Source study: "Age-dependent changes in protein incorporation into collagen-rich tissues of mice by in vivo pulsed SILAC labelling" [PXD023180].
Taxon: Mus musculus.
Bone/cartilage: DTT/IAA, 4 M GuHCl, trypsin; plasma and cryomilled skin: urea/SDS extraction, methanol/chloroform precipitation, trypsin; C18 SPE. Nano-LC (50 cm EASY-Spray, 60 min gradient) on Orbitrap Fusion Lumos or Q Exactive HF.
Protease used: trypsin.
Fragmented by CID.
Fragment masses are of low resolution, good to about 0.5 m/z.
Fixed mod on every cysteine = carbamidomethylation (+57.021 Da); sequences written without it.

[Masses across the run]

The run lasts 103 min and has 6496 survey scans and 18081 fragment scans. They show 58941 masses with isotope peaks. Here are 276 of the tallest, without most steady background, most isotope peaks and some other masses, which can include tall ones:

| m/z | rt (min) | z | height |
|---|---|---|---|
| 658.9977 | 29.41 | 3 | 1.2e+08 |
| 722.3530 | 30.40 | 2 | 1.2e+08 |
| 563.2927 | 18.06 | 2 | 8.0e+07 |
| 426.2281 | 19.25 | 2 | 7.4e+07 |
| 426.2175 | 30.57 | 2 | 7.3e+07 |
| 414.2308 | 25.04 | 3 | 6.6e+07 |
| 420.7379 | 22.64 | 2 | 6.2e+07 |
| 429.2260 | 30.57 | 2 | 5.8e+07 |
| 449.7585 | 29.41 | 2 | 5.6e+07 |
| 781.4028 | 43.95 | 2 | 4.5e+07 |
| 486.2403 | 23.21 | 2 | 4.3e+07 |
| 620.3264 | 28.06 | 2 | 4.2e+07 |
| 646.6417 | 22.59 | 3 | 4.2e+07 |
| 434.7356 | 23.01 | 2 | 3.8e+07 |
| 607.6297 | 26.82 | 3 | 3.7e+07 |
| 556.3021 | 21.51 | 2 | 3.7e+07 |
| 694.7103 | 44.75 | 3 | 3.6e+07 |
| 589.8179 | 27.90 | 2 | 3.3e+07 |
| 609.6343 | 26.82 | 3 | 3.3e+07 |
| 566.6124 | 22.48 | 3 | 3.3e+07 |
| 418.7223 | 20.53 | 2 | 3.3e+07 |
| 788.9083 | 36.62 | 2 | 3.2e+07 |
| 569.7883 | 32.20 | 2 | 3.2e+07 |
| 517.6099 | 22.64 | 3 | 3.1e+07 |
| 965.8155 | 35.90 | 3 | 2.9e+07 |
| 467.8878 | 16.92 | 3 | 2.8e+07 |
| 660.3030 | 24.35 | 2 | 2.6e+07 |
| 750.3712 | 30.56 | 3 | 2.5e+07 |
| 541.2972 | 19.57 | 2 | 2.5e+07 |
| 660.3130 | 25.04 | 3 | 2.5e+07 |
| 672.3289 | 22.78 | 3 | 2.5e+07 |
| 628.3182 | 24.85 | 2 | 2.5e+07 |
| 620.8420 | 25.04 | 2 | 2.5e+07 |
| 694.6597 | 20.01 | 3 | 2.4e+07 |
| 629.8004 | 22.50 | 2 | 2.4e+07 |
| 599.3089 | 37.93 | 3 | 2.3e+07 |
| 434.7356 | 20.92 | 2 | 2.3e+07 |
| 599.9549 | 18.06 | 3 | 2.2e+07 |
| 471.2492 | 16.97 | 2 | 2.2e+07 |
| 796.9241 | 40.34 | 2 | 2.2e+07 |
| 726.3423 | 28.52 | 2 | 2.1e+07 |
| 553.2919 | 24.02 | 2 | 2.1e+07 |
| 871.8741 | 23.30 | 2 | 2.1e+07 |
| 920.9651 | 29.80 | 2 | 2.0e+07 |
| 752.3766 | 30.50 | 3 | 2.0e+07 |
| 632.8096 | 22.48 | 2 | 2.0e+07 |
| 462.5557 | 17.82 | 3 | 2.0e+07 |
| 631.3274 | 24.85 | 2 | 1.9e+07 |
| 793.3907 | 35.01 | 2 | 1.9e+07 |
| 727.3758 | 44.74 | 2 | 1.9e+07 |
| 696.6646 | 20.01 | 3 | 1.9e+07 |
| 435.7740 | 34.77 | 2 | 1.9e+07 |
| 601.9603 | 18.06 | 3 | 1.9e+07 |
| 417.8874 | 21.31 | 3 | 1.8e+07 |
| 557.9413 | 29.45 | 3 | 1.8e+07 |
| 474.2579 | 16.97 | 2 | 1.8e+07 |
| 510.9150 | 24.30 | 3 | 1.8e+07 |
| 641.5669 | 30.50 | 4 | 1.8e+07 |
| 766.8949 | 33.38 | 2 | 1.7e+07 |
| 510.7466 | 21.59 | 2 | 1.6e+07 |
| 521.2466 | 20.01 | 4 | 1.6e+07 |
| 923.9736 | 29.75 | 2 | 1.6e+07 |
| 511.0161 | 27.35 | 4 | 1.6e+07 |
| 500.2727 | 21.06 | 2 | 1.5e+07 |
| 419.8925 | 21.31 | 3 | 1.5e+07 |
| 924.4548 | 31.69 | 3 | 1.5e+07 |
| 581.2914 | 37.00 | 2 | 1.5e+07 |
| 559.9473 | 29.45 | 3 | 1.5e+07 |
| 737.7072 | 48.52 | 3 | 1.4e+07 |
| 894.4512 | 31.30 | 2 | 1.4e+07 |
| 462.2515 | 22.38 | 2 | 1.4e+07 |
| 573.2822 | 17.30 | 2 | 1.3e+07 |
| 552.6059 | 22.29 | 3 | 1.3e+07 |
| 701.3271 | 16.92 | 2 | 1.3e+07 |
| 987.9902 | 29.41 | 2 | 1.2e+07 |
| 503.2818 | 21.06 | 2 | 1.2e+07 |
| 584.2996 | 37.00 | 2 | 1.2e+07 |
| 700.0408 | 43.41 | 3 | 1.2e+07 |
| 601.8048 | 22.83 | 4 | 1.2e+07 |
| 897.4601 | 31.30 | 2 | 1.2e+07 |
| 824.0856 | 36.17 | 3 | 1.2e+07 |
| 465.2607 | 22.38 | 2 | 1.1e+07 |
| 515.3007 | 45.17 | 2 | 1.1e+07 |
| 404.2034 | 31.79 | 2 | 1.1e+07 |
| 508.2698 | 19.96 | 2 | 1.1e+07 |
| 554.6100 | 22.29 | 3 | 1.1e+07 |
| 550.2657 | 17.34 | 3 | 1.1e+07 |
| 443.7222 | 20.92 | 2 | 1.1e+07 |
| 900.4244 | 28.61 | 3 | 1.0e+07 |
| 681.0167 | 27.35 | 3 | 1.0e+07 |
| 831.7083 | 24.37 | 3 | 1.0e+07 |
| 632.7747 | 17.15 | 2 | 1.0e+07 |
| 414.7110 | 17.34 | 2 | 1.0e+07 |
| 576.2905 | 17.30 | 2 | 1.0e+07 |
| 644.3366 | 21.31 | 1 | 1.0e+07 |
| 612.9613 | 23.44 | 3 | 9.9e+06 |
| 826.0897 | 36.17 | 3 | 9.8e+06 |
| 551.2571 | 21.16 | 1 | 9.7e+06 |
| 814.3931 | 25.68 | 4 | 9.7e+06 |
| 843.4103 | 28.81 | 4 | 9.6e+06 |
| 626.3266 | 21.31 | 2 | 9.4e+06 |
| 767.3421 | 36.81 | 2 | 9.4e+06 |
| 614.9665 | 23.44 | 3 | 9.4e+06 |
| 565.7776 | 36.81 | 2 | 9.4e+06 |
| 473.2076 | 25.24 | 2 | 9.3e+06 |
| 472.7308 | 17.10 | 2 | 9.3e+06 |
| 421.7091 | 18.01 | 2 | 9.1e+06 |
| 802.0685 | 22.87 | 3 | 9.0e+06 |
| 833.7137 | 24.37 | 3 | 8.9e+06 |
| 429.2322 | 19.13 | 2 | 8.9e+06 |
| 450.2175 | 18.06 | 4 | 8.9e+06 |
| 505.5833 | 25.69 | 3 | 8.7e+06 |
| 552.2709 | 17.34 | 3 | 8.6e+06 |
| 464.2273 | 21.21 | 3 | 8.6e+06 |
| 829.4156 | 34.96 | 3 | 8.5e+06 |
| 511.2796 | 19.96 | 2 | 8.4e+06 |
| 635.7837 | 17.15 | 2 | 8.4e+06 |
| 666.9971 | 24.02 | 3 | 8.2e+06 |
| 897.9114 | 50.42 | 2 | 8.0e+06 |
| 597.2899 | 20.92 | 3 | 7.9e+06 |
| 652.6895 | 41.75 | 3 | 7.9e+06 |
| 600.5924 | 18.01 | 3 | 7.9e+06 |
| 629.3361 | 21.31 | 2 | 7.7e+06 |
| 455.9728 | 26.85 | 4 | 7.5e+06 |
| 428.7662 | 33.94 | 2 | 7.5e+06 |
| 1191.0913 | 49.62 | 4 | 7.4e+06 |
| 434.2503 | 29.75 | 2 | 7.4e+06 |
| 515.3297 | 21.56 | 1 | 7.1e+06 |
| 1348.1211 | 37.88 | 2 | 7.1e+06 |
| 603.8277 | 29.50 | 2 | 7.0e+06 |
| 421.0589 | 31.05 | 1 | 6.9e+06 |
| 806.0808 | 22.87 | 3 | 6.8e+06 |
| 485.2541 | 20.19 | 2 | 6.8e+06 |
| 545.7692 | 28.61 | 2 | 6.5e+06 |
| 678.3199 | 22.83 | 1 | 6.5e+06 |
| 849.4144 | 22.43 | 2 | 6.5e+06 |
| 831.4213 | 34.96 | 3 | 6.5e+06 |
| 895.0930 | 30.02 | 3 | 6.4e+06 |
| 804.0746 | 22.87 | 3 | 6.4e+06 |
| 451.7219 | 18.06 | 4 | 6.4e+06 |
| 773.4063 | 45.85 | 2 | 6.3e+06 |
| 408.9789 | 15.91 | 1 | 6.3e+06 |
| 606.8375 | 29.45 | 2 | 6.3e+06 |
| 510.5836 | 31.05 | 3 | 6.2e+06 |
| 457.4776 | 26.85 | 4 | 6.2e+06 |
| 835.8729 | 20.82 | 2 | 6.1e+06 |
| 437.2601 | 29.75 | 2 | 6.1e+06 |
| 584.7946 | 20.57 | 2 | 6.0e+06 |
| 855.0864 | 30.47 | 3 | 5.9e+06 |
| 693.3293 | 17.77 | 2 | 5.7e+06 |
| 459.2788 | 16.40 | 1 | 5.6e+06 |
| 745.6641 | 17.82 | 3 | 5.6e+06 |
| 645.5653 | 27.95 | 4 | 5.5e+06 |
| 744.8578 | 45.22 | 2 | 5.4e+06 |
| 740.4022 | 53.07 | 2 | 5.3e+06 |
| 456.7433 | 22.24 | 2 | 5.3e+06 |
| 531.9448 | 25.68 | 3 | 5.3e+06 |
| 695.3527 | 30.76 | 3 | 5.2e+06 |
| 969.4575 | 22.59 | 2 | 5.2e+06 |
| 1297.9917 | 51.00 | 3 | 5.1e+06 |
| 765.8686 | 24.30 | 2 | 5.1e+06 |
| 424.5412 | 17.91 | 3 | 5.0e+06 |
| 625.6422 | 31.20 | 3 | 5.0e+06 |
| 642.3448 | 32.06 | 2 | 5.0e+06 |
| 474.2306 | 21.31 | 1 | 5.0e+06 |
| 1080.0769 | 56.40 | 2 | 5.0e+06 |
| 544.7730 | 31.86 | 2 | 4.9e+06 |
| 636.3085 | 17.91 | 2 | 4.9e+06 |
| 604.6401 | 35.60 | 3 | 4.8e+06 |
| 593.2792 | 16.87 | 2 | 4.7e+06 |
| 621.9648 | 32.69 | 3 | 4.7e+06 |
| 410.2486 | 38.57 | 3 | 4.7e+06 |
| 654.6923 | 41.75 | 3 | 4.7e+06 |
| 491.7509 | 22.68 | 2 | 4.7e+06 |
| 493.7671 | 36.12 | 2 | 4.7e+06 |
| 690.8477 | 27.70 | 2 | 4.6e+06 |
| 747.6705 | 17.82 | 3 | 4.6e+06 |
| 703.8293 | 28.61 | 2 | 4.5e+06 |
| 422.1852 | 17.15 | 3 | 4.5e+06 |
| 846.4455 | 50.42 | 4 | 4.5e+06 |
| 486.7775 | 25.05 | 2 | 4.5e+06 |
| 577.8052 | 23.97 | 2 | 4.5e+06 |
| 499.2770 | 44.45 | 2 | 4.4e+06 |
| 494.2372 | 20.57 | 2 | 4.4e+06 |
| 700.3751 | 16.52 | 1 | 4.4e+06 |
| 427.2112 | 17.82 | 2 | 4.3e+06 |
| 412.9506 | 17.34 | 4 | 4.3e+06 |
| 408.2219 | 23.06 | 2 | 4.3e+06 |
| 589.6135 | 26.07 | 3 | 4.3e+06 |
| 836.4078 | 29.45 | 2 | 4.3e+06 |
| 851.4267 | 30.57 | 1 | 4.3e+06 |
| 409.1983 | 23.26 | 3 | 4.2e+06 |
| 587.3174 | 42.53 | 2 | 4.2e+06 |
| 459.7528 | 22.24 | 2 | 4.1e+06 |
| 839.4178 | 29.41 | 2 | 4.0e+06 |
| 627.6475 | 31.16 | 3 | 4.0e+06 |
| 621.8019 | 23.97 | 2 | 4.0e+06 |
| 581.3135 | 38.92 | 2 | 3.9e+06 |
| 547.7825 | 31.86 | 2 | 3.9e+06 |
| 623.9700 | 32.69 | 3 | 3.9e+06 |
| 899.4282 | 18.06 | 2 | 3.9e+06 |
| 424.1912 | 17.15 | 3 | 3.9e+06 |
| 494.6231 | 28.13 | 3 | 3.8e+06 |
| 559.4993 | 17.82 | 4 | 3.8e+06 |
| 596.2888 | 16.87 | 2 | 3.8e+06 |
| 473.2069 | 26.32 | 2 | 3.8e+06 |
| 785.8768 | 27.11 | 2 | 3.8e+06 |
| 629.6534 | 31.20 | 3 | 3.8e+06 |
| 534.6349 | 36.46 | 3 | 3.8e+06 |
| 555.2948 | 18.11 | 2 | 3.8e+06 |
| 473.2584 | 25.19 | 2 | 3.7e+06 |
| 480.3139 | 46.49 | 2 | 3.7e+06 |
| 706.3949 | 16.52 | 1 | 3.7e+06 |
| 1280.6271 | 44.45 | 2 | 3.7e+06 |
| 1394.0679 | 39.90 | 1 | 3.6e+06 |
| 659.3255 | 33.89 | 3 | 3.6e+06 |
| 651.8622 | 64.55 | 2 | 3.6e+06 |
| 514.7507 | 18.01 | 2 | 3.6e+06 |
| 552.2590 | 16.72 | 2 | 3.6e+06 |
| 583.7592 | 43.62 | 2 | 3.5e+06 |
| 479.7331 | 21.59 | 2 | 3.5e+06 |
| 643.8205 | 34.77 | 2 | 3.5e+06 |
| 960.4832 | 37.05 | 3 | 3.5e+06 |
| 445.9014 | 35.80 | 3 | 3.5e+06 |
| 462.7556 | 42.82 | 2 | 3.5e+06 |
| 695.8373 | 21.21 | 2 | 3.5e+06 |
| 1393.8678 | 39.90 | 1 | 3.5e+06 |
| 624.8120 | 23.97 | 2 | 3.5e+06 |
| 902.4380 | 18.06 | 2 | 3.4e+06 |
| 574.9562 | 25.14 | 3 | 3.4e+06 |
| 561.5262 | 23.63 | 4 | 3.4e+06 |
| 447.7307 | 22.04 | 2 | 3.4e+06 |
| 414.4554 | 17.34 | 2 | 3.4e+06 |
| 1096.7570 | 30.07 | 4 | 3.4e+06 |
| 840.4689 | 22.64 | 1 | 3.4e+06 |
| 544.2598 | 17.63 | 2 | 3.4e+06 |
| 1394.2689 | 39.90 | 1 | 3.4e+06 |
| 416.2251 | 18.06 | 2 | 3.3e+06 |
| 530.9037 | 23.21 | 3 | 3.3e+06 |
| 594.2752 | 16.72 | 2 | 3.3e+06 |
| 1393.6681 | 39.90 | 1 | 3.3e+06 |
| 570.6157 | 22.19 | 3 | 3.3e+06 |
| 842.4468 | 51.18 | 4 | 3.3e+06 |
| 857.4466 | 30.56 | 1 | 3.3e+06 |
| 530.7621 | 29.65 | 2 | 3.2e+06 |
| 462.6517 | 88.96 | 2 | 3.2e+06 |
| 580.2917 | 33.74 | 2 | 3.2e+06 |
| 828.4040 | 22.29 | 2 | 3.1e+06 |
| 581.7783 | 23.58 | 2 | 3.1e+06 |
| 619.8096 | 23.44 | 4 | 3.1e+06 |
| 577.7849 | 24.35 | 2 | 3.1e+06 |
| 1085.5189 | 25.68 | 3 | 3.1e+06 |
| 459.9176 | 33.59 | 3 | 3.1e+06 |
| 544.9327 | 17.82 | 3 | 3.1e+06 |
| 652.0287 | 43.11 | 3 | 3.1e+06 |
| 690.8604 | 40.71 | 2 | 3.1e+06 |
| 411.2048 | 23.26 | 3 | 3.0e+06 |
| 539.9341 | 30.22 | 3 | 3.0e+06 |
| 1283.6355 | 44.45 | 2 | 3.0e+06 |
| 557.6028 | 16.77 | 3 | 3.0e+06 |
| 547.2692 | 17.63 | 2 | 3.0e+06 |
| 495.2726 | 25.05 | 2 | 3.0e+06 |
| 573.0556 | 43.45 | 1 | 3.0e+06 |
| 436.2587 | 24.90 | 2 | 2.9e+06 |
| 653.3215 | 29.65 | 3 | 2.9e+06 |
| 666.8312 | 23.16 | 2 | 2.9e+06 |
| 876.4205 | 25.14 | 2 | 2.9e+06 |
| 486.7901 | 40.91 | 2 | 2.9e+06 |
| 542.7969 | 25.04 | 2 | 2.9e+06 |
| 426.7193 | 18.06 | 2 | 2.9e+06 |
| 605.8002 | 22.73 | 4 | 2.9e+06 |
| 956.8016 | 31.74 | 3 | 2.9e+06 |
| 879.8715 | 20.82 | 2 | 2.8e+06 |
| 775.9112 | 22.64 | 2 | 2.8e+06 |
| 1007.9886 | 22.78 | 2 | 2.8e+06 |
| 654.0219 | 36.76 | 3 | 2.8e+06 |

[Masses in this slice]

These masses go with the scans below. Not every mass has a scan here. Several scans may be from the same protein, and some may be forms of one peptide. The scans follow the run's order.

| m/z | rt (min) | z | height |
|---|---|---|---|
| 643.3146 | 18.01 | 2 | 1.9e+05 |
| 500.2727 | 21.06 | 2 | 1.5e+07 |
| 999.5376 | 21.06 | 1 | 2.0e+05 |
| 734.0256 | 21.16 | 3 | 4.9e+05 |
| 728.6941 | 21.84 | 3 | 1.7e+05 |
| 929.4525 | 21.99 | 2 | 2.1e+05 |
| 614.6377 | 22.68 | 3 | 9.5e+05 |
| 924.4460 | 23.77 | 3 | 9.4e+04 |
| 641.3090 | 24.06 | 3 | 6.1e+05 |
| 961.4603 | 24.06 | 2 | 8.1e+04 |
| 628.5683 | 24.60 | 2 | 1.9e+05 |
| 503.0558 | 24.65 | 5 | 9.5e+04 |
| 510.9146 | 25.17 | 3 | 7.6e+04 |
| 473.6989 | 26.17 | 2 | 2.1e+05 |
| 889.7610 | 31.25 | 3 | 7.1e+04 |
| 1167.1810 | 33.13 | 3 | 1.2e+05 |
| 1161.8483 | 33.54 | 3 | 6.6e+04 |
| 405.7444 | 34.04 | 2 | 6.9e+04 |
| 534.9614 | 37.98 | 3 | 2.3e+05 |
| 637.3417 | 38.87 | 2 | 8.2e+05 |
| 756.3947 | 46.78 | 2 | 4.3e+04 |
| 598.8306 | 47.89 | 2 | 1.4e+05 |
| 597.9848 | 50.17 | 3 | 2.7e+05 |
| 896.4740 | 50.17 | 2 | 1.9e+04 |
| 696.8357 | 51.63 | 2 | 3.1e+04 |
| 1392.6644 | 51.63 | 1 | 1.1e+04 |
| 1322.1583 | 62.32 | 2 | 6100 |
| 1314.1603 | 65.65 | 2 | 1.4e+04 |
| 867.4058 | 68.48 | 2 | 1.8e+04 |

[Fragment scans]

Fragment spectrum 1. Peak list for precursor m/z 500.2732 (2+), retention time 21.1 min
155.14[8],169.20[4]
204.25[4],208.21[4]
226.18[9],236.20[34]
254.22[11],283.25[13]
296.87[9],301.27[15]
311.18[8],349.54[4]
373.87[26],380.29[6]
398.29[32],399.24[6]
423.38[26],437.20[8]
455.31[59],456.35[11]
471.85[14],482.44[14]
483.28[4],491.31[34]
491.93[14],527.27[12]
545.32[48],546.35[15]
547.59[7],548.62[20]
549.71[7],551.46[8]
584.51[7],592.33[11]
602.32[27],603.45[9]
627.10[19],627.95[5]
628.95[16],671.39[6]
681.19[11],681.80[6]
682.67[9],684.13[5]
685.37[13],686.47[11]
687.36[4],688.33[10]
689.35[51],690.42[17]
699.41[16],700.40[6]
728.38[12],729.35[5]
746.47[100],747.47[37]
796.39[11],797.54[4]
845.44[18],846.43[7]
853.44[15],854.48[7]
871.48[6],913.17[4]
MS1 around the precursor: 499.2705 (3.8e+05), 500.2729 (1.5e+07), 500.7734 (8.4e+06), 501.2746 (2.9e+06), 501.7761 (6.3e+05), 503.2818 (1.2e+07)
Fragment ions:
155.14 → b2
204.25 → y2
226.18 → a3
236.20 → b3-H2O
254.22 → b3
283.25 → a4 or y3-H2O
296.87 → y6²⁺
301.27 → y3
311.18 → b4
373.87 → y8²⁺
398.29 → y4
399.24 → y4 iso1
423.38 → y9²⁺
455.31 → y5
456.35 → y5 iso1
471.85 → y10²⁺
491.31 → prec-H2O²⁺
527.27 → b6-H2O
545.32 → b6
546.35 → b6 iso1
592.33 → y6
602.32 → b7
603.45 → b7 iso1
689.35 → y7
690.42 → y7 iso1
699.41 → b8
700.40 → b8 iso1
746.47 → y8
747.47 → y8 iso1
796.39 → b9
797.54 → b9 iso1
845.44 → y9
846.43 → y9 iso1
853.44 → b10
854.48 → b10 iso1
Sequence: GPVGPHGPPGK - 99%
Protein: Collagen alpha-1(III) chain (Col3a1, P08121)

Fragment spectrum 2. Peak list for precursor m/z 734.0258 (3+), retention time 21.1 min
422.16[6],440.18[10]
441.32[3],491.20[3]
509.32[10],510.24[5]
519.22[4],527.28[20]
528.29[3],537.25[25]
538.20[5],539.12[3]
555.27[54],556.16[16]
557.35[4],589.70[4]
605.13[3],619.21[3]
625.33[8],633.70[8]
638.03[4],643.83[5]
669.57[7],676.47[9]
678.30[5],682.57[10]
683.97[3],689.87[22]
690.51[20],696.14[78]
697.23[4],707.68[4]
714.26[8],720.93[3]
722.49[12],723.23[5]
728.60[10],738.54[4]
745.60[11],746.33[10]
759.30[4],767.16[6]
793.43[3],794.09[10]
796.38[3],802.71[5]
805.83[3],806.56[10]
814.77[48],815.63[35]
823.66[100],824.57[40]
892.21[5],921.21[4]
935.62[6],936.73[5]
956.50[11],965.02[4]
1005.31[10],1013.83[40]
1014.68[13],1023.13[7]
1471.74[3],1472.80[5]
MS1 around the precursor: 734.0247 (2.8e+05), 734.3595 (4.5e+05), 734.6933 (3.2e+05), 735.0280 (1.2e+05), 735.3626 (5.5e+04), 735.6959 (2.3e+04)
Fragment ions:
527.28 → a6
537.25 → b6-H2O
538.20 → b6-H2O iso1
555.27 → b6
556.16 → b6 iso1
605.13 → y11²⁺
633.70 → y12²⁺
689.87 → y13²⁺
696.14 → y21³⁺
738.54 → y14²⁺
767.16 → y15²⁺
823.66 → y16²⁺
892.21 → y17²⁺
935.62 → b10
1013.83 → b21²⁺
Sequence: DGTSGHP(ox)GPIGPP(ox)GPRGNRGER - 40%; alternatively something unlisted - 60%
Protein: Collagen alpha-1(III) chain (Col3a1, P08121), if the peptide is right

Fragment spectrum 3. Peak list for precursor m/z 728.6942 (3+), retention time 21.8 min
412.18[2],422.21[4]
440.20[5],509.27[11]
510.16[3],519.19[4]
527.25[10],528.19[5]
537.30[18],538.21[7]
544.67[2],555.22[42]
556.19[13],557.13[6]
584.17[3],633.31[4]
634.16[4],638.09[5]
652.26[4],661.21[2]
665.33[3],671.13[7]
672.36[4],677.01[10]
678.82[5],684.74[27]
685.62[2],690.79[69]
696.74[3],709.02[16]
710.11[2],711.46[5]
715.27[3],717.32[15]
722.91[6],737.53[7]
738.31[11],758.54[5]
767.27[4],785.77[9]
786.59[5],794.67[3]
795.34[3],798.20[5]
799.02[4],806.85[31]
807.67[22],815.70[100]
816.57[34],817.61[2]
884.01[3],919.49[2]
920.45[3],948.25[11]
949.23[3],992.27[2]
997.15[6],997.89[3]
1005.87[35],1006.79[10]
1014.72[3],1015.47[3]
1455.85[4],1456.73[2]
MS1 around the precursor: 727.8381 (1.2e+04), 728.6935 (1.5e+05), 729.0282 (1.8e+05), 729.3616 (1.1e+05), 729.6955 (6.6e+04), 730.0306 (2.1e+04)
Fragment ions:
527.25 → a6
537.30 → b12²⁺ or b6-H2O
555.22 → b6
556.19 → b6 iso1
633.31 → y12²⁺
652.26 → b7
684.74 → y21-H2O³⁺ or y21-NH3³⁺
690.79 → y21³⁺
709.02 → b8
710.11 → b8 iso1
738.31 → y14²⁺
815.70 → y16²⁺
884.01 → y17²⁺
919.49 → b10
1005.87 → b21²⁺
Sequence: DGTSGHPGPIGPP(ox)GPRGNRGER - 35%; alternatively something unlisted - 65%
Protein: Collagen alpha-1(III) chain (Col3a1, P08121), if the peptide is right

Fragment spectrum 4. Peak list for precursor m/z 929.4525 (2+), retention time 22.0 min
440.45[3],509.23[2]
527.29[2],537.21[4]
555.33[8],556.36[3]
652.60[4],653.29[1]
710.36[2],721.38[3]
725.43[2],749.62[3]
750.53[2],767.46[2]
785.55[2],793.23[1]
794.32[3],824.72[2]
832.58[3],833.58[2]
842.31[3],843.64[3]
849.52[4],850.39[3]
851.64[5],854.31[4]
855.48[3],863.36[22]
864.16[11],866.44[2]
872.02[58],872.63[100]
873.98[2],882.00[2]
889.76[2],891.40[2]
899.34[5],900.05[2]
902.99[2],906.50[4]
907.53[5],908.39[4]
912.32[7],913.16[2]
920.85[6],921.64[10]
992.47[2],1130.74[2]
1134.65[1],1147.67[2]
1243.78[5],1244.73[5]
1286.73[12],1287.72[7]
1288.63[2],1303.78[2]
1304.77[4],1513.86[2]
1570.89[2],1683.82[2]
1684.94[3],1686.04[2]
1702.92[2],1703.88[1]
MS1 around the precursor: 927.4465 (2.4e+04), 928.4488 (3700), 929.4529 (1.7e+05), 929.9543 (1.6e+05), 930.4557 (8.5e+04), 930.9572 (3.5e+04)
Fragment ions:
537.21 → b6-H2O
555.33 → b6
556.36 → b6 iso1
652.60 → y13²⁺
749.62 → y15²⁺
794.32 → a9
843.64 → y17²⁺
849.52 → y8-NH3
863.36 → y18-H2O²⁺ or y18-NH3²⁺
866.44 → y8
872.02 → y18²⁺
906.50 → y9-NH3
992.47 → b11
1286.73 → y13-NH3
1287.72 → y13-NH3 iso1
1683.82 → b18
1684.94 → b18 iso1
Sequence: DGTSGHP(ox)GPIGPP(ox)GPRGNR - 60%; alternatively DGTSGHP(ox)GPIGPPGP(ox)RGNR - 5%; alternatively something unlisted - 35%
Localization is not certain.
Protein: Collagen alpha-1(III) chain (Col3a1, P08121), if the peptide is right

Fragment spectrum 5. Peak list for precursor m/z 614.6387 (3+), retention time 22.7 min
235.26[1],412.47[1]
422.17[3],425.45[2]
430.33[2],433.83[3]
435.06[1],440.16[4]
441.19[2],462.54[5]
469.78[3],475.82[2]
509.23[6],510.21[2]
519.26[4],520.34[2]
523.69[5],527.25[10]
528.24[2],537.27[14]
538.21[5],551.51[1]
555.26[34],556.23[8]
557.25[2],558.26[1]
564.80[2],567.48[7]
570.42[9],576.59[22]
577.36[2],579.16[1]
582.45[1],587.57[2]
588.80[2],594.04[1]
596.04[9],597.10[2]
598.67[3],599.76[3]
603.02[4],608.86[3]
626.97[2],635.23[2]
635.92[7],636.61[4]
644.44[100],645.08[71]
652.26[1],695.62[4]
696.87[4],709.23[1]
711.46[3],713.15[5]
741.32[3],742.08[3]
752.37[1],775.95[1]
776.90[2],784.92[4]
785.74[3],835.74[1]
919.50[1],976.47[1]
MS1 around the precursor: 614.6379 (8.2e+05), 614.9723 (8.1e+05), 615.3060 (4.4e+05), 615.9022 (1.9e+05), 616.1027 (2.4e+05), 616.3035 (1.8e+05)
Fragment ions: no assignments
Sequence: none found

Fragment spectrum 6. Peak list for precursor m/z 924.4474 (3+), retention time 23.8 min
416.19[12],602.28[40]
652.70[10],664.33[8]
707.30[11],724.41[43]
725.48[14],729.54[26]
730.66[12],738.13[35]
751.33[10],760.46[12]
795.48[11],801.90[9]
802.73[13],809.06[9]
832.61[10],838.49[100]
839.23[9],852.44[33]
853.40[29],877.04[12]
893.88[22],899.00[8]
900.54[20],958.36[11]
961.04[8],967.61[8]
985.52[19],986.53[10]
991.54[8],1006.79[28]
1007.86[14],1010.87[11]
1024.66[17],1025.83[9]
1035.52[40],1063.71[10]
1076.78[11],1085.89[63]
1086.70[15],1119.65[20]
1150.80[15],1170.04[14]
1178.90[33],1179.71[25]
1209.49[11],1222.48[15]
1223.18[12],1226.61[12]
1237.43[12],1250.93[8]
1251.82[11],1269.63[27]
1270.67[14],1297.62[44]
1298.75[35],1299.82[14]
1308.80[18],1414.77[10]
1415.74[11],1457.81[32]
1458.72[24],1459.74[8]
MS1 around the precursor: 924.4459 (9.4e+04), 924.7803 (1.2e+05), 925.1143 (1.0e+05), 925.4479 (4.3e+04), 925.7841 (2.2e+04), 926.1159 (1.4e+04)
Fragment ions:
416.19 → b4
602.28 → b6
724.41 → y7
725.48 → y7 iso1
738.13 → y16²⁺
760.46 → b8
795.48 → y8
801.90 → y18²⁺
852.44 → y9
893.88 → y20²⁺
958.36 → y22²⁺
967.61 → b11-H2O
985.52 → b11
986.53 → b11 iso1
991.54 → y10-NH3
1006.79 → y23²⁺
1024.66 → b24²⁺
1035.52 → y24²⁺
1085.89 → y25²⁺
1178.90 → y27²⁺
1226.61 → b14
1250.93 → b29²⁺
1297.62 → b15
1298.75 → b15 iso1
Sequence: SGDRGETGPAGPSGAP(ox)GPAGARGAP(ox)GPQGPR - 35%; alternatively something unlisted - 65%
Protein: Collagen alpha-1(III) chain (Col3a1, P08121), if the peptide is right

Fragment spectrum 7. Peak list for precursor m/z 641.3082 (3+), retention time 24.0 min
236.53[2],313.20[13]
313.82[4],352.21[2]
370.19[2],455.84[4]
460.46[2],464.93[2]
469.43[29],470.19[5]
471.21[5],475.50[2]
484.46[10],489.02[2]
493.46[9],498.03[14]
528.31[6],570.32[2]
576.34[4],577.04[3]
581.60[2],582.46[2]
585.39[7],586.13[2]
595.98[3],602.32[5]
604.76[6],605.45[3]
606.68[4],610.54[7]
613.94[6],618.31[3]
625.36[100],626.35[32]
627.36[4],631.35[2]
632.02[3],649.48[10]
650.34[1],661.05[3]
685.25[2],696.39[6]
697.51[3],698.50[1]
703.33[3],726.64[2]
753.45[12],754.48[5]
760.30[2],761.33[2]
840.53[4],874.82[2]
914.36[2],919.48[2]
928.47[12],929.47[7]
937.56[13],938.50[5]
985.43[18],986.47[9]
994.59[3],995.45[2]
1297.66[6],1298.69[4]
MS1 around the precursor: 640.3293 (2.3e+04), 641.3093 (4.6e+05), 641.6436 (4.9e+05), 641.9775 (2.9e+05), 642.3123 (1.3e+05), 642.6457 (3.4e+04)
Fragment ions:
313.20 → y7²⁺
464.93 → b10²⁺
469.43 → y11²⁺
484.46 → b11-H2O²⁺
493.46 → b11²⁺
498.03 → y12²⁺
528.31 → y6
576.34 → b13-H2O²⁺
602.32 → b6
604.76 → b14-H2O²⁺
610.54 → y15²⁺
613.94 → b14²⁺
625.36 → y7
626.35 → y7 iso1
649.48 → b15²⁺
661.05 → y16²⁺
685.25 → b7-H2O
696.39 → y8
697.51 → y8 iso1
703.33 → b7
753.45 → y9
754.48 → y9 iso1
760.30 → b8
840.53 → y10
928.47 → b10
929.47 → b10 iso1
937.56 → y11
938.50 → y11 iso1
985.43 → b11
986.47 → b11 iso1
994.59 → y12
995.45 → y12 iso1
1297.66 → b15
1298.69 → b15 iso1
Sequence: SGDRGETGPAGPSGAPGPAGAR - 99%
Protein: Collagen alpha-1(III) chain (Col3a1, P08121)

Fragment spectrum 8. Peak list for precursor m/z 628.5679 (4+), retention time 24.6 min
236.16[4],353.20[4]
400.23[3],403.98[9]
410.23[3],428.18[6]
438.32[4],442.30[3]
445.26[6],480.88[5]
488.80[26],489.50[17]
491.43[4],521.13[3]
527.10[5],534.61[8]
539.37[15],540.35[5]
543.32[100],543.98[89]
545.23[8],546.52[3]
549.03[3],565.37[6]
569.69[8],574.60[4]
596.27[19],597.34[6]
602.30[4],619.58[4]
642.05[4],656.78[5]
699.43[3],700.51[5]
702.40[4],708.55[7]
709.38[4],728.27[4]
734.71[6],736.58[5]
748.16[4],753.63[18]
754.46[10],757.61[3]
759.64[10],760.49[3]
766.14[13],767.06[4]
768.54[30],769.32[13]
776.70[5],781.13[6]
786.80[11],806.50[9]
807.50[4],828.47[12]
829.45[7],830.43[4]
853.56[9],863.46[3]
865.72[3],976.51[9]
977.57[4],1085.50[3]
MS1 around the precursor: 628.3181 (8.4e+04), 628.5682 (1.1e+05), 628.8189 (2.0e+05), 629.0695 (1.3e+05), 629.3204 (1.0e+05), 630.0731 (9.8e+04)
Fragment ions:
236.16 → b3-H2O
403.98 → y8²⁺
442.30 → y4
488.80 → y10²⁺
539.37 → y5
540.35 → y5 iso1
569.69 → b19³⁺
596.27 → y6
597.34 → y6 iso1
602.30 → b7
708.55 → y15²⁺
753.63 → y24³⁺
759.64 → b17-H2O²⁺
766.14 → y16²⁺
768.54 → b17²⁺
786.80 → y25³⁺
806.50 → y8
807.50 → y8 iso1
853.56 → b19²⁺ or b10
863.46 → y9
976.51 → y10
977.57 → y10 iso1
Sequence: GPVGPHGPPGKDGTSGHP(ox)GPIGPP(ox)GPR - 65%; alternatively something unlisted - 35%
Protein: Collagen alpha-1(III) chain (Col3a1, P08121), if the peptide is right

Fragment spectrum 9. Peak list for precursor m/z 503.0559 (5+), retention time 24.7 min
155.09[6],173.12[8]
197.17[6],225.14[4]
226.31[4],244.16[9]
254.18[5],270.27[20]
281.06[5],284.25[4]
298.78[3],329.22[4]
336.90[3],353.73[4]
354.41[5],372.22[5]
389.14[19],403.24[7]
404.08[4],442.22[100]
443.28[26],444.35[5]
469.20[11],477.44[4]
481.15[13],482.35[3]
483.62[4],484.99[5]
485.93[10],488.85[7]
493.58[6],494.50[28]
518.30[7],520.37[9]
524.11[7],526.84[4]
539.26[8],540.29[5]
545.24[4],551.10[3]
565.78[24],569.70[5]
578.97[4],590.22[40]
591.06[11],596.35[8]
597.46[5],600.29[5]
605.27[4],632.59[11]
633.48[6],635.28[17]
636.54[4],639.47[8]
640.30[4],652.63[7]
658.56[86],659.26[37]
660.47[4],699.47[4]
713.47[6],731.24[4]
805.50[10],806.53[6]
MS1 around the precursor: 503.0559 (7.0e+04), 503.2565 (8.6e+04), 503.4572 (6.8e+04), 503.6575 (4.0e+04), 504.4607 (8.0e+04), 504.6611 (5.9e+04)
Fragment ions:
155.09 → b2
270.27 → y5²⁺
329.22 → y3
442.22 → y4
443.28 → y4 iso1
539.26 → y5
545.24 → b6
596.35 → y6
639.47 → b21³⁺
658.56 → b22³⁺
Sequence: GPVGPHGPPGKDGTSGHP(ox)GPIGPP(ox)GPR - 20%; alternatively GPVGPHGPP(ox)GKDGTSGHPGPIGPP(ox)GPR - 15%; alternatively something unlisted - 65%
Localization is not certain.
Protein: Collagen alpha-1(III) chain (Col3a1, P08121), if the peptide is right

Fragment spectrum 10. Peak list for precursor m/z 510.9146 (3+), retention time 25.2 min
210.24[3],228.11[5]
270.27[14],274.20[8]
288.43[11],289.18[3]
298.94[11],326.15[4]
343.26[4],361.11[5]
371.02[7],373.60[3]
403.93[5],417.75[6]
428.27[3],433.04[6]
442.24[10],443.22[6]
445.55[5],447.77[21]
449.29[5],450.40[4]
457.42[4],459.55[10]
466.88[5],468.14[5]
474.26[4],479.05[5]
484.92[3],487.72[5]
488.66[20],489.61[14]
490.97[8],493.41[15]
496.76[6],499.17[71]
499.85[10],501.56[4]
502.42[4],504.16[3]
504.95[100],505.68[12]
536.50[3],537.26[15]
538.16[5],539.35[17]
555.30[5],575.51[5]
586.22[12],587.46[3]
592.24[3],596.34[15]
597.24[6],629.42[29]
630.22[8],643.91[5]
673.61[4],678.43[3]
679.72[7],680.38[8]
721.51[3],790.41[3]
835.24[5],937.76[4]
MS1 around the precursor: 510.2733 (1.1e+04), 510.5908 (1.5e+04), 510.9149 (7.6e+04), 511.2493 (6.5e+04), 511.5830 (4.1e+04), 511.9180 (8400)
Fragment ions:
270.27 → y5²⁺
274.20 → b3
298.94 → y6²⁺
361.11 → b4
403.93 → y8²⁺
442.24 → y4
488.66 → y10²⁺
496.76 → b11²⁺
504.95 → prec-H2O³⁺
537.26 → b6-H2O
538.16 → b6-H2O iso1
539.35 → y5
555.30 → b6
586.22 → y12²⁺
596.34 → y6
597.24 → y6 iso1
629.42 → y13²⁺
Sequence: DGTSGHP(ox)GPIGPP(ox)GPR - 70%; alternatively something unlisted - 30%
Protein: Collagen alpha-1(III) chain (Col3a1, P08121), if the peptide is right

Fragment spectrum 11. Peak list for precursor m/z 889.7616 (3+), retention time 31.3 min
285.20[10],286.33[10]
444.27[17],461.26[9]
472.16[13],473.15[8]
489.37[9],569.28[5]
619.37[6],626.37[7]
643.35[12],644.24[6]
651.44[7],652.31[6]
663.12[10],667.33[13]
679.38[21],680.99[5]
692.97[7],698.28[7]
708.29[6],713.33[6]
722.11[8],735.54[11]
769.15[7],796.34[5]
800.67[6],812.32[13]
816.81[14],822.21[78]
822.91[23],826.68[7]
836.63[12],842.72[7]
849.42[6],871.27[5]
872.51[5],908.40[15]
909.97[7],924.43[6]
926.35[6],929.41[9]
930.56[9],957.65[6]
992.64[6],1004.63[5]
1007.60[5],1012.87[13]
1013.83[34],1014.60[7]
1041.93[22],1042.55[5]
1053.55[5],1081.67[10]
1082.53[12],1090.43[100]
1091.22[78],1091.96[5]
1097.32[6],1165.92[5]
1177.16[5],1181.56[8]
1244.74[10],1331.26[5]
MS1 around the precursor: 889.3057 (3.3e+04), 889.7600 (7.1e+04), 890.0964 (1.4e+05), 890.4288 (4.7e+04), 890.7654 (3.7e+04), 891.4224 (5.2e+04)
Fragment ions: no assignments
Sequence: unknown

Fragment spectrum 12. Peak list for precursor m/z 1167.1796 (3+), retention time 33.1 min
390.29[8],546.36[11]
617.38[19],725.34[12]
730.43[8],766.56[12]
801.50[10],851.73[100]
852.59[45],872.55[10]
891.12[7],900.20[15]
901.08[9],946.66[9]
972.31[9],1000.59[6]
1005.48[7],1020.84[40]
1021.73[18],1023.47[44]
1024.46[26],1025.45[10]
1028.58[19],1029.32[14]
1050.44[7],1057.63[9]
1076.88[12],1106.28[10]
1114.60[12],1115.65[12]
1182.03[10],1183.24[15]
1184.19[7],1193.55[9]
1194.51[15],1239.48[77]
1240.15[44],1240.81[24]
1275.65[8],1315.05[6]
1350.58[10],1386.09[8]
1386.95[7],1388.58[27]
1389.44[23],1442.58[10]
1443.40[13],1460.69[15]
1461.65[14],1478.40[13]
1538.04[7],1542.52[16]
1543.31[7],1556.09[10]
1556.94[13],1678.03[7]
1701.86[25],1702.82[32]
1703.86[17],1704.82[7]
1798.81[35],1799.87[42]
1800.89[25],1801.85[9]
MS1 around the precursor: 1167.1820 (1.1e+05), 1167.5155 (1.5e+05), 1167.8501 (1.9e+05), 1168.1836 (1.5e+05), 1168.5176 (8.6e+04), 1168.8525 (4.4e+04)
Fragment ions:
390.29 → y4
546.36 → y6
617.38 → y7
725.34 → b8
730.43 → y8
766.56 → y17²⁺
801.50 → y9
851.73 → y19²⁺
872.55 → y10
891.12 → b20-H2O²⁺
900.20 → b20²⁺
972.31 → y22²⁺
1000.59 → y12
1005.48 → b11-H2O
1020.84 → y23²⁺
1023.47 → b11
1024.46 → b11 iso1
1028.58 → y34³⁺
1057.63 → y13
1114.60 → y14
1193.55 → b13 or b25²⁺
1239.48 → y28²⁺
1388.58 → y31²⁺
1442.58 → b16-H2O or b32²⁺
1460.69 → b16
1461.65 → b16 iso1
1556.09 → b35²⁺
1701.86 → y19
1702.82 → y19 iso1
1798.81 → b20
1799.87 → b20 iso1
Sequence: GSEGSP(ox)GHP(ox)GQP(ox)GPP(ox)GPP(ox)GAP(ox)GPCCGGGAAAIAGVGGEK - 30%; alternatively something unlisted - 70%
Protein: Collagen alpha-1(III) chain (Col3a1, P08121), if the peptide is right

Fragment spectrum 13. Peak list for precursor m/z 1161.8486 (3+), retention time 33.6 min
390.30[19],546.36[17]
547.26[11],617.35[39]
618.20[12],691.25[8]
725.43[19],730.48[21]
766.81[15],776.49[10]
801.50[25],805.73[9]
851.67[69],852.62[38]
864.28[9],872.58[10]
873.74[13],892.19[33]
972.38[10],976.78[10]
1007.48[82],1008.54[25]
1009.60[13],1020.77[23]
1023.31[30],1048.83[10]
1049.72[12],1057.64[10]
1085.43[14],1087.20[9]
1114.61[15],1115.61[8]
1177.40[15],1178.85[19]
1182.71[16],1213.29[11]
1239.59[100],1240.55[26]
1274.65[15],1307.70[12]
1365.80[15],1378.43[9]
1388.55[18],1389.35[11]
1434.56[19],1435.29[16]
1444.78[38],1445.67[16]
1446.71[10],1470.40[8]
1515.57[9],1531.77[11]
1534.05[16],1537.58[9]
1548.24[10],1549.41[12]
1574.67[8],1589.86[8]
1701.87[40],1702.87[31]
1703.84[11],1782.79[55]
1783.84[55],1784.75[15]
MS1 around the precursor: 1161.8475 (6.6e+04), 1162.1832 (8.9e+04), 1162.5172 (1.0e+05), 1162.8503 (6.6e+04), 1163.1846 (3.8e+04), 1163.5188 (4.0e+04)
Fragment ions:
390.30 → y4
546.36 → y6
617.35 → y7
618.20 → y7 iso1
725.43 → b8
730.48 → y8
801.50 → y9
851.67 → y19²⁺
872.58 → y10
892.19 → b20²⁺
972.38 → y22²⁺
1007.48 → b11
1008.54 → b11 iso1
1020.77 → y23²⁺
1057.64 → y13
1114.61 → y14
1115.61 → y14 iso1
1182.71 → y27²⁺
1274.65 → y15 or b14
1434.56 → b32²⁺ or y16
1444.78 → b16
1445.67 → b16 iso1
1531.77 → y17
1534.05 → y34²⁺
1701.87 → y19
1702.87 → y19 iso1
1782.79 → b20
1783.84 → b20 iso1
Sequence: GSEGSP(ox)GHPGQP(ox)GPP(ox)GPP(ox)GAP(ox)GPCCGGGAAAIAGVGGEK - 25%; alternatively GSEGSPGHP(ox)GQP(ox)GPP(ox)GPP(ox)GAP(ox)GPCCGGGAAAIAGVGGEK - 25%; alternatively GSEGSP(ox)GHP(ox)GQPGPP(ox)GPP(ox)GAP(ox)GPCCGGGAAAIAGVGGEK - 10%; alternatively something unlisted - 40%
Localization is not certain.
Protein: Collagen alpha-1(III) chain (Col3a1, P08121), if the peptide is right

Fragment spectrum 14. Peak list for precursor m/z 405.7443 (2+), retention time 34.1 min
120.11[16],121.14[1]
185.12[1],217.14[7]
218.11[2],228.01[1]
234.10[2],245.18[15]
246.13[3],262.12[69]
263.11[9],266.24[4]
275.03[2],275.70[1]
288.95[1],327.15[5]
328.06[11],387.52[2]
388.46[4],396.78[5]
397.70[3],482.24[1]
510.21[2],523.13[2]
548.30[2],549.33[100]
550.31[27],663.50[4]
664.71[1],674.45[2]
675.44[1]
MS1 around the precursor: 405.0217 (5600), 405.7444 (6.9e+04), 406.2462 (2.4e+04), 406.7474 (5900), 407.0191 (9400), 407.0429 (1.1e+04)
Fragment ions:
245.18 → b2-NH3
262.12 → b2
266.24 → y2
396.78 → prec-H2O²⁺
549.33 → y5
550.31 → y5 iso1
663.50 → y6
Sequence: FNPSVLK(+6) - 90%
Protein: Isoform 2 of LIM domain-binding protein 3 (Ldb3, Q9JKS4-2) (or a close relative)

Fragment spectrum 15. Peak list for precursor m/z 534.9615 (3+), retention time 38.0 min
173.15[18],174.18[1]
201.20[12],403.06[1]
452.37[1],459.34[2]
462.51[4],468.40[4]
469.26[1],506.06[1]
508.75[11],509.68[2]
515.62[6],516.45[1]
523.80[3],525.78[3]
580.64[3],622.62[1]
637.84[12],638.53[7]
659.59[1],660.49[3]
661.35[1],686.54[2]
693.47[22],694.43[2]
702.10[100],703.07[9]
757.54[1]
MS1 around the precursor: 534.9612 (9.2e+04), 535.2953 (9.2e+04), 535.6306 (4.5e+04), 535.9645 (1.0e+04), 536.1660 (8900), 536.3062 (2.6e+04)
Fragment ions:
173.15 → a2
201.20 → b2
459.34 → y8²⁺
468.40 → y12³⁺
523.80 → y9²⁺
580.64 → y10²⁺
637.84 → y11²⁺
702.10 → y12²⁺
Sequence: SLQDLQ(deam)LTNNKISK - 75%; alternatively SLQDLQLTNN(deam)KISK - 10%; alternatively SLQDLQLTN(deam)NKISK - 10%
Localization is not certain.
Protein: Lumican (Lum, P51885)

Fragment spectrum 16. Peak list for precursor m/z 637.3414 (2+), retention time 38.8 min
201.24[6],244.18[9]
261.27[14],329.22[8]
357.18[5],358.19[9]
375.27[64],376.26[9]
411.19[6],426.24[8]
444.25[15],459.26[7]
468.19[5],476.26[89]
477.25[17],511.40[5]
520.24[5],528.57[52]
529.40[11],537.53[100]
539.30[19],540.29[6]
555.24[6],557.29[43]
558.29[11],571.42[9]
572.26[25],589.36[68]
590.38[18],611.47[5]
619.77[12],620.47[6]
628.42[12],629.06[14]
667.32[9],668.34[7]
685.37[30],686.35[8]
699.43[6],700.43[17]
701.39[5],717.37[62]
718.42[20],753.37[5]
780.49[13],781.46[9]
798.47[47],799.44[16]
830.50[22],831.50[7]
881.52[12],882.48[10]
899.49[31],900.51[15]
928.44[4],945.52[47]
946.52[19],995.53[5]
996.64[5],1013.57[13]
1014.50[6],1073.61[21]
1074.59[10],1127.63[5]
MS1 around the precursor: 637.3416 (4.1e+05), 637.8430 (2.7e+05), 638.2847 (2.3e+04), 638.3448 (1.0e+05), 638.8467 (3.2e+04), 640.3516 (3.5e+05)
Fragment ions:
201.24 → b2
244.18 → y2-NH3
261.27 → y2
329.22 → b3
357.18 → y3-H2O
358.19 → y3-NH3
375.27 → y3
376.26 → y3 iso1
426.24 → b4-H2O
444.25 → b4
459.26 → y4-NH3
476.26 → y4
477.25 → y4 iso1
537.53 → y9²⁺
539.30 → b5-H2O
557.29 → b5
558.29 → b5 iso1
571.42 → y5-H2O
589.36 → y5
590.38 → y5 iso1
628.42 → prec-H2O²⁺
667.32 → b6-H2O
685.37 → b6
686.35 → b6 iso1
699.43 → y6-H2O
700.43 → y6-NH3
701.39 → y6-NH3 iso1
717.37 → y6
718.42 → y6 iso1
780.49 → b7-H2O
798.47 → b7
799.44 → b7 iso1
830.50 → y7
831.50 → y7 iso1
881.52 → b8-H2O
899.49 → b8
900.51 → b8 iso1
928.44 → y8-NH3
945.52 → y8
946.52 → y8 iso1
995.53 → b9-H2O
1013.57 → b9
1014.50 → b9 iso1
1073.61 → y9
1074.59 → y9 iso1
1127.63 → b10
Sequence: SLQDLQLTNNK - 99%
Protein: Lumican (Lum, P51885)

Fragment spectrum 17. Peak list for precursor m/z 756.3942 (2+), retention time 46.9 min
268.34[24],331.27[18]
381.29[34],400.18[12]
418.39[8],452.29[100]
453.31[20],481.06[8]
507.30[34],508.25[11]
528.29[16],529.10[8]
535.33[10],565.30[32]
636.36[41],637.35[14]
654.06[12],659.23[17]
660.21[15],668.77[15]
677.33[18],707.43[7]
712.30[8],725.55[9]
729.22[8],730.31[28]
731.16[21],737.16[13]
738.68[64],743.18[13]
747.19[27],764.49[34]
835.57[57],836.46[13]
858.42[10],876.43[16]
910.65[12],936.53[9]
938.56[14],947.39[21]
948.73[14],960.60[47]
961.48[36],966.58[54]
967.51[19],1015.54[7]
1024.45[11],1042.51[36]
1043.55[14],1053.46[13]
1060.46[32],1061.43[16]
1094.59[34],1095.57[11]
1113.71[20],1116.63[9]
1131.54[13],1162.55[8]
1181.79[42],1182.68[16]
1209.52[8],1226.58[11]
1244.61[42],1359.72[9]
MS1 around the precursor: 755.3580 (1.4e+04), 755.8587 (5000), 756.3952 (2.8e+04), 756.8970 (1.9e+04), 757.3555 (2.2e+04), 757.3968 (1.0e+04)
Fragment ions:
268.34 → y2
331.27 → b4
381.29 → y3
400.18 → b5-H2O
452.29 → y4
453.31 → y4 iso1
528.29 → b6-H2O
565.30 → y5
636.36 → y6
637.35 → y6 iso1
659.23 → b7-H2O
677.33 → b7
730.31 → b8-H2O
764.49 → y7
835.57 → y8
836.46 → y8 iso1
858.42 → b9-H2O
876.43 → b9
947.39 → b10
966.58 → y9
967.51 → y9 iso1
1042.51 → b11-H2O
1060.46 → b11
1061.43 → b11 iso1
1094.59 → y10
1095.57 → y10 iso1
1131.54 → b12
1181.79 → y11
1182.68 → y11 iso1
1226.58 → b13-H2O
1244.61 → b13
1359.72 → b14
Sequence: GTTASQMAQALALDK(+6) - 99%
Protein: Serpin B6 (Serpinb6, Q60854)

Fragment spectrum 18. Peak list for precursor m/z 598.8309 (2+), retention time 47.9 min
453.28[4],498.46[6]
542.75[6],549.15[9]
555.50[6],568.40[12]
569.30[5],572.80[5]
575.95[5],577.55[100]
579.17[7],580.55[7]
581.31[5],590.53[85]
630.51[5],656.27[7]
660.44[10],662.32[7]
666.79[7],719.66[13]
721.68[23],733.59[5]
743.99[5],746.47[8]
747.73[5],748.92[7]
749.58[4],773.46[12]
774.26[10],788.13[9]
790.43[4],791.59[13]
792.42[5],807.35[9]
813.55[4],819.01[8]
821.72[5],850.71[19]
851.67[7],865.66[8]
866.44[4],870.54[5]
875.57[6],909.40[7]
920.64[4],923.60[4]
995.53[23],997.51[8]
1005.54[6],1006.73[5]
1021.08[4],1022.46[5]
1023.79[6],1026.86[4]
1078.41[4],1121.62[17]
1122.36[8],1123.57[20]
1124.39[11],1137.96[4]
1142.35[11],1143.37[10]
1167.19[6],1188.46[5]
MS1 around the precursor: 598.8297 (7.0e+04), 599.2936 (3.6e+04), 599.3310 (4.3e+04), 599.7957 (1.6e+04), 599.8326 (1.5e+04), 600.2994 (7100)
Fragment ions:
746.47 → b6
749.58 → y6
850.71 → y7
851.67 → y7 iso1
909.40 → b7
997.51 → y8
1005.54 → b8-NH3
1006.73 → b8-NH3 iso1
1022.46 → b8
Sequence: (carb)-RFTGLQYLR - 60%; alternatively something unlisted - 40%
Protein: Lumican (Lum, P51885), if the peptide is right

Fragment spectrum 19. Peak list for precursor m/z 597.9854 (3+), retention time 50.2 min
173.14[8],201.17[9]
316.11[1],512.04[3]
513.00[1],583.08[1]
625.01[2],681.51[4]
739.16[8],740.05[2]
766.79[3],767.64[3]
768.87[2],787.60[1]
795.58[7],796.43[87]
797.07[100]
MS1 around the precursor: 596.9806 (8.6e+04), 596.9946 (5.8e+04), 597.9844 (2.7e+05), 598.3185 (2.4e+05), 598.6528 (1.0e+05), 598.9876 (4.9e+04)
Fragment ions:
173.14 → a2
201.17 → b2
316.11 → b3
625.01 → y10²⁺
681.51 → y11²⁺
739.16 → y12²⁺
796.43 → y13²⁺
Sequence: SIDDLEDELYAQK(+6)LK(+6) - 90%
Protein: Tropomyosin alpha-1 chain (Tpm1, P58771)

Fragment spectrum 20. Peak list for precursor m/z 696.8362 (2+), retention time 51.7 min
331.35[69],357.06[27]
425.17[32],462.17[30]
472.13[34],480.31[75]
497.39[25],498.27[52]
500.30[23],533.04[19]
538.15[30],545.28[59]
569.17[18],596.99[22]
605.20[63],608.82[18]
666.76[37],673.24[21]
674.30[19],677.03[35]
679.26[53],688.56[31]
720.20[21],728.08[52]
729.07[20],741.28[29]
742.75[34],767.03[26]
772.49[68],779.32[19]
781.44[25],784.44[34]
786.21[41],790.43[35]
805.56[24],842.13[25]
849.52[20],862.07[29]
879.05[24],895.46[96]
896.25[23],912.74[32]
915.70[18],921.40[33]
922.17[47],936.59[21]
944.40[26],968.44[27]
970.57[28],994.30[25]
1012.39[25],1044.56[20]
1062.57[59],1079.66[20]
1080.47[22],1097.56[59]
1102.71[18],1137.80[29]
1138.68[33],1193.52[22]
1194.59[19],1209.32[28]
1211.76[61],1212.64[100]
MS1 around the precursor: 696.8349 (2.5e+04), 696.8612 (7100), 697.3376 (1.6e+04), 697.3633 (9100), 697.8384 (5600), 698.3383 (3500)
Fragment ions:
425.17 → y3
480.31 → b5-H2O
498.27 → b5
538.15 → y4
741.28 → b7
781.44 → y6
895.46 → y7
968.44 → b9
1080.47 → b10-NH3
1097.56 → b10
1193.52 → b11-H2O
Sequence: SIPTVNENLENY - 99%
Protein: Lumican (Lum, P51885)

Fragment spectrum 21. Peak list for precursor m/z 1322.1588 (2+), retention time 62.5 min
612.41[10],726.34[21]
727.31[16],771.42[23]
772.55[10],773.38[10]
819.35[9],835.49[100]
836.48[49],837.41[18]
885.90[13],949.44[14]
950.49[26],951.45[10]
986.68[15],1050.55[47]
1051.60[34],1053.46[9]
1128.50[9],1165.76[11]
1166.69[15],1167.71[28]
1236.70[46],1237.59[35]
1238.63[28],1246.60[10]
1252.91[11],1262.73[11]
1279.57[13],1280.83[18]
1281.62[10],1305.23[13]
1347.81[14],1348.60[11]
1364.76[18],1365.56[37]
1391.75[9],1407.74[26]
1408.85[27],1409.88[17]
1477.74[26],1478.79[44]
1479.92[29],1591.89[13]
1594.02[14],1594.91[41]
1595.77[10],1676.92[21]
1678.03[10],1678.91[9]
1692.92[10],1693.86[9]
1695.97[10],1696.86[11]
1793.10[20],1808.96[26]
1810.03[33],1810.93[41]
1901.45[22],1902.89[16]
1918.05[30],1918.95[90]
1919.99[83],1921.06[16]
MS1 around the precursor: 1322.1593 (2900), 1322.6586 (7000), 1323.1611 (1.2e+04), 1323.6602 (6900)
Fragment ions:
612.41 → b5
726.34 → b6
835.49 → y8
836.48 → y8 iso1
949.44 → y9
1050.55 → y10
1051.60 → y10 iso1
1053.46 → b9
1166.69 → b10
1236.70 → y11
1237.59 → y11 iso1
1262.73 → b11-NH3
1364.76 → y12
1407.74 → b12
1408.85 → b12 iso1
1477.74 → y13
1594.02 → b13
1676.92 → b14-H2O
1678.03 → b14-H2O iso1
1808.96 → b15
1810.03 → b15 iso1
1918.05 → y17
Sequence: IEQQLNPETLLQWTNPSTM(ox)ANAK - 90%
Protein: Serpin B5 (Serpinb5, P70124)

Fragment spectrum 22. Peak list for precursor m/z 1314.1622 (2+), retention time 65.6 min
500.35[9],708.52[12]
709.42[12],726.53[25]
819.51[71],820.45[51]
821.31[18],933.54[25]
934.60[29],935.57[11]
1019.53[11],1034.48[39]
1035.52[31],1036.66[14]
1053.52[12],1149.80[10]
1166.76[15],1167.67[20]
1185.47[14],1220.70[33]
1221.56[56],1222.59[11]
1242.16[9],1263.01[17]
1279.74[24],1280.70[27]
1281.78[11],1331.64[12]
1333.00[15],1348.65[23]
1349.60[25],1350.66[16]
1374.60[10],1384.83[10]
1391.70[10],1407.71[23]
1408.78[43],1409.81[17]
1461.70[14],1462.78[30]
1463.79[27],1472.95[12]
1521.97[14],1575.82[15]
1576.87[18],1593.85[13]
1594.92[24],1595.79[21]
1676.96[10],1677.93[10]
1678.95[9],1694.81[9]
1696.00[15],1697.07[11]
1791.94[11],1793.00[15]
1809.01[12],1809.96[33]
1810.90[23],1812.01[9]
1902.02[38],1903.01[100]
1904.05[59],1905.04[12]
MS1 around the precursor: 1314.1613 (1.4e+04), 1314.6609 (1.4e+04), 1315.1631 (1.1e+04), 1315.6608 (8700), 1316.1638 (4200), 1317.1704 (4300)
Compared with scan 21, the neutral mass is about 15.99 Da lighter. Recurring here: scan 21's b6, b9, b10, b12, b13 and b15. Shifted by that mass: that scan's y8 to 819.51, y9 to 933.54, y10 to 1034.48, y11 to 1220.70, y12 to 1348.65.
Fragment ions:
708.52 → b6-H2O
709.42 → b6-NH3
726.53 → b6
819.51 → y8
933.54 → y9
934.60 → b8-H2O
1034.48 → y10
1035.52 → y10 iso1
1053.52 → b9
1149.80 → b10-NH3
1166.76 → b10
1220.70 → y11
1279.74 → b11
1331.64 → y12-NH3
1348.65 → y12
1407.71 → b12
1461.70 → y13
1575.82 → b13-H2O
1576.87 → b13-NH3
1593.85 → b13
1676.96 → b14-H2O
1694.81 → b14
1791.94 → b15-NH3
1793.00 → b15-NH3 iso1
1809.01 → b15
1902.02 → y17
Sequence: IEQQLNPETLLQWTNPSTMANAK - 90%
Protein: Serpin B5 (Serpinb5, P70124)

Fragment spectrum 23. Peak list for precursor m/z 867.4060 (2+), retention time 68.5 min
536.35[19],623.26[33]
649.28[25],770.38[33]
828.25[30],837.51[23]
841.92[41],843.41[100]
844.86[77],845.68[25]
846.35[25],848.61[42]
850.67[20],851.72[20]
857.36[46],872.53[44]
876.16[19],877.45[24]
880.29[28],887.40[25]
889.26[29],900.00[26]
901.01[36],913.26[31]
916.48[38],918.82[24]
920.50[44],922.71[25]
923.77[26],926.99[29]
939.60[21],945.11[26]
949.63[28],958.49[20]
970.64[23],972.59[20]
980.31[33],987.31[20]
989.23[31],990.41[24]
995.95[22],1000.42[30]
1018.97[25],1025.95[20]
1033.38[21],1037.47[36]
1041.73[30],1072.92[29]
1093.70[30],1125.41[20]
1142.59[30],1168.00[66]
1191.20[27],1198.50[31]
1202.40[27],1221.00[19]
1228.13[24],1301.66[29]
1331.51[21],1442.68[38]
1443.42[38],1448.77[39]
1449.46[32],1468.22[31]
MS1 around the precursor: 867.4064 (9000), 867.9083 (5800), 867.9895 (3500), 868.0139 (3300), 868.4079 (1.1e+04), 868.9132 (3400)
Fragment ions:
536.35 → b4
623.26 → y5
649.28 → b5
770.38 → y6
857.36 → y7
877.45 → b7
970.64 → y8
1198.50 → y10
Sequence: (carb)-SLEYLDLSFNQM(ox)SK - 35%; alternatively something unlisted - 65%
Protein: Lumican (Lum, P51885), if the peptide is right

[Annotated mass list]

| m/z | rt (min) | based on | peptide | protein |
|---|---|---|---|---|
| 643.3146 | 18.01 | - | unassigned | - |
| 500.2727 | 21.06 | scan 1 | GPVGPHGPPGK | Col3a1 |
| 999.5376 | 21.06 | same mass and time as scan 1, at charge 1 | GPVGPHGPPGK | Col3a1 |
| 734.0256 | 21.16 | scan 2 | DGTSGHP(ox)GPIGPP(ox)GPRGNRGER (only a guess) | Col3a1, if the peptide is right |
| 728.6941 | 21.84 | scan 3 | DGTSGHPGPIGPP(ox)GPRGNRGER (only a guess) | Col3a1, if the peptide is right |
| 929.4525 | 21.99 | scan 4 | DGTSGHP(ox)GPIGPP(ox)GPRGNR (uncertain) | Col3a1, if the peptide is right |
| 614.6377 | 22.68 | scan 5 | unassigned | - |
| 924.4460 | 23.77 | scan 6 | SGDRGETGPAGPSGAP(ox)GPAGARGAP(ox)GPQGPR (only a guess) | Col3a1, if the peptide is right |
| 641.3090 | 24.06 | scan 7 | SGDRGETGPAGPSGAPGPAGAR | Col3a1 |
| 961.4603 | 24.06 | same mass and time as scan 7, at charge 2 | SGDRGETGPAGPSGAPGPAGAR | Col3a1 |
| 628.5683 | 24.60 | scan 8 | GPVGPHGPPGKDGTSGHP(ox)GPIGPP(ox)GPR (uncertain) | Col3a1, if the peptide is right |
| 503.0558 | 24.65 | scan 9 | GPVGPHGPPGKDGTSGHP(ox)GPIGPP(ox)GPR (only a guess) | Col3a1, if the peptide is right |
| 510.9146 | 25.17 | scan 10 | DGTSGHP(ox)GPIGPP(ox)GPR (uncertain) | Col3a1, if the peptide is right |
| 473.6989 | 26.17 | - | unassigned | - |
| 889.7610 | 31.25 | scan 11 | unassigned | - |
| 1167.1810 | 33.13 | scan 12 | GSEGSP(ox)GHP(ox)GQP(ox)GPP(ox)GPP(ox)GAP(ox)GPCCGGGAAAIAGVGGEK (only a guess) | Col3a1, if the peptide is right |
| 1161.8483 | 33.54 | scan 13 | GSEGSP(ox)GHPGQP(ox)GPP(ox)GPP(ox)GAP(ox)GPCCGGGAAAIAGVGGEK (only a guess) | Col3a1, if the peptide is right |
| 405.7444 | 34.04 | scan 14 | FNPSVLK(+6) | Ldb3 (or a close relative) |
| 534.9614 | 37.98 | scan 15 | SLQDLQ(deam)LTNNKISK (site uncertain) | Lum |
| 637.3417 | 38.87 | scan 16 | SLQDLQLTNNK | Lum |
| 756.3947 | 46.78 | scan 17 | GTTASQMAQALALDK(+6) | Serpinb6 |
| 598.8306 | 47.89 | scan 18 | (carb)-RFTGLQYLR (uncertain) | Lum, if the peptide is right |
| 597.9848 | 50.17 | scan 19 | SIDDLEDELYAQK(+6)LK(+6) | Tpm1 |
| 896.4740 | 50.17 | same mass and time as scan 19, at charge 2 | SIDDLEDELYAQK(+6)LK(+6) | Tpm1 |
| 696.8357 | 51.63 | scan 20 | SIPTVNENLENY | Lum |
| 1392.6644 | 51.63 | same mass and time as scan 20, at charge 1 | SIPTVNENLENY | Lum |
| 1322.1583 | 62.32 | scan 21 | IEQQLNPETLLQWTNPSTM(ox)ANAK | Serpinb5 |
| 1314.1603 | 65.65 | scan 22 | IEQQLNPETLLQWTNPSTMANAK | Serpinb5 |
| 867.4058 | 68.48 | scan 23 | (carb)-SLEYLDLSFNQM(ox)SK (only a guess) | Lum, if the peptide is right |

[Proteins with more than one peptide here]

- Scans 1 and 7: 2 peptides of Collagen alpha-1(III) chain (Col3a1, P08121). These scans cover residues 1060-1081 and 1139-1149 of its 1464 residues. Scans 2, 3, 4, 6, 8, 9, 10, 12 and 13 may belong here too.
- Scans 15, 16 and 20: 3 peptides of Lumican (Lum, P51885). These scans cover residues 138-151 and 268-279 of its 338 residues. Scans 18 and 23 may belong here too.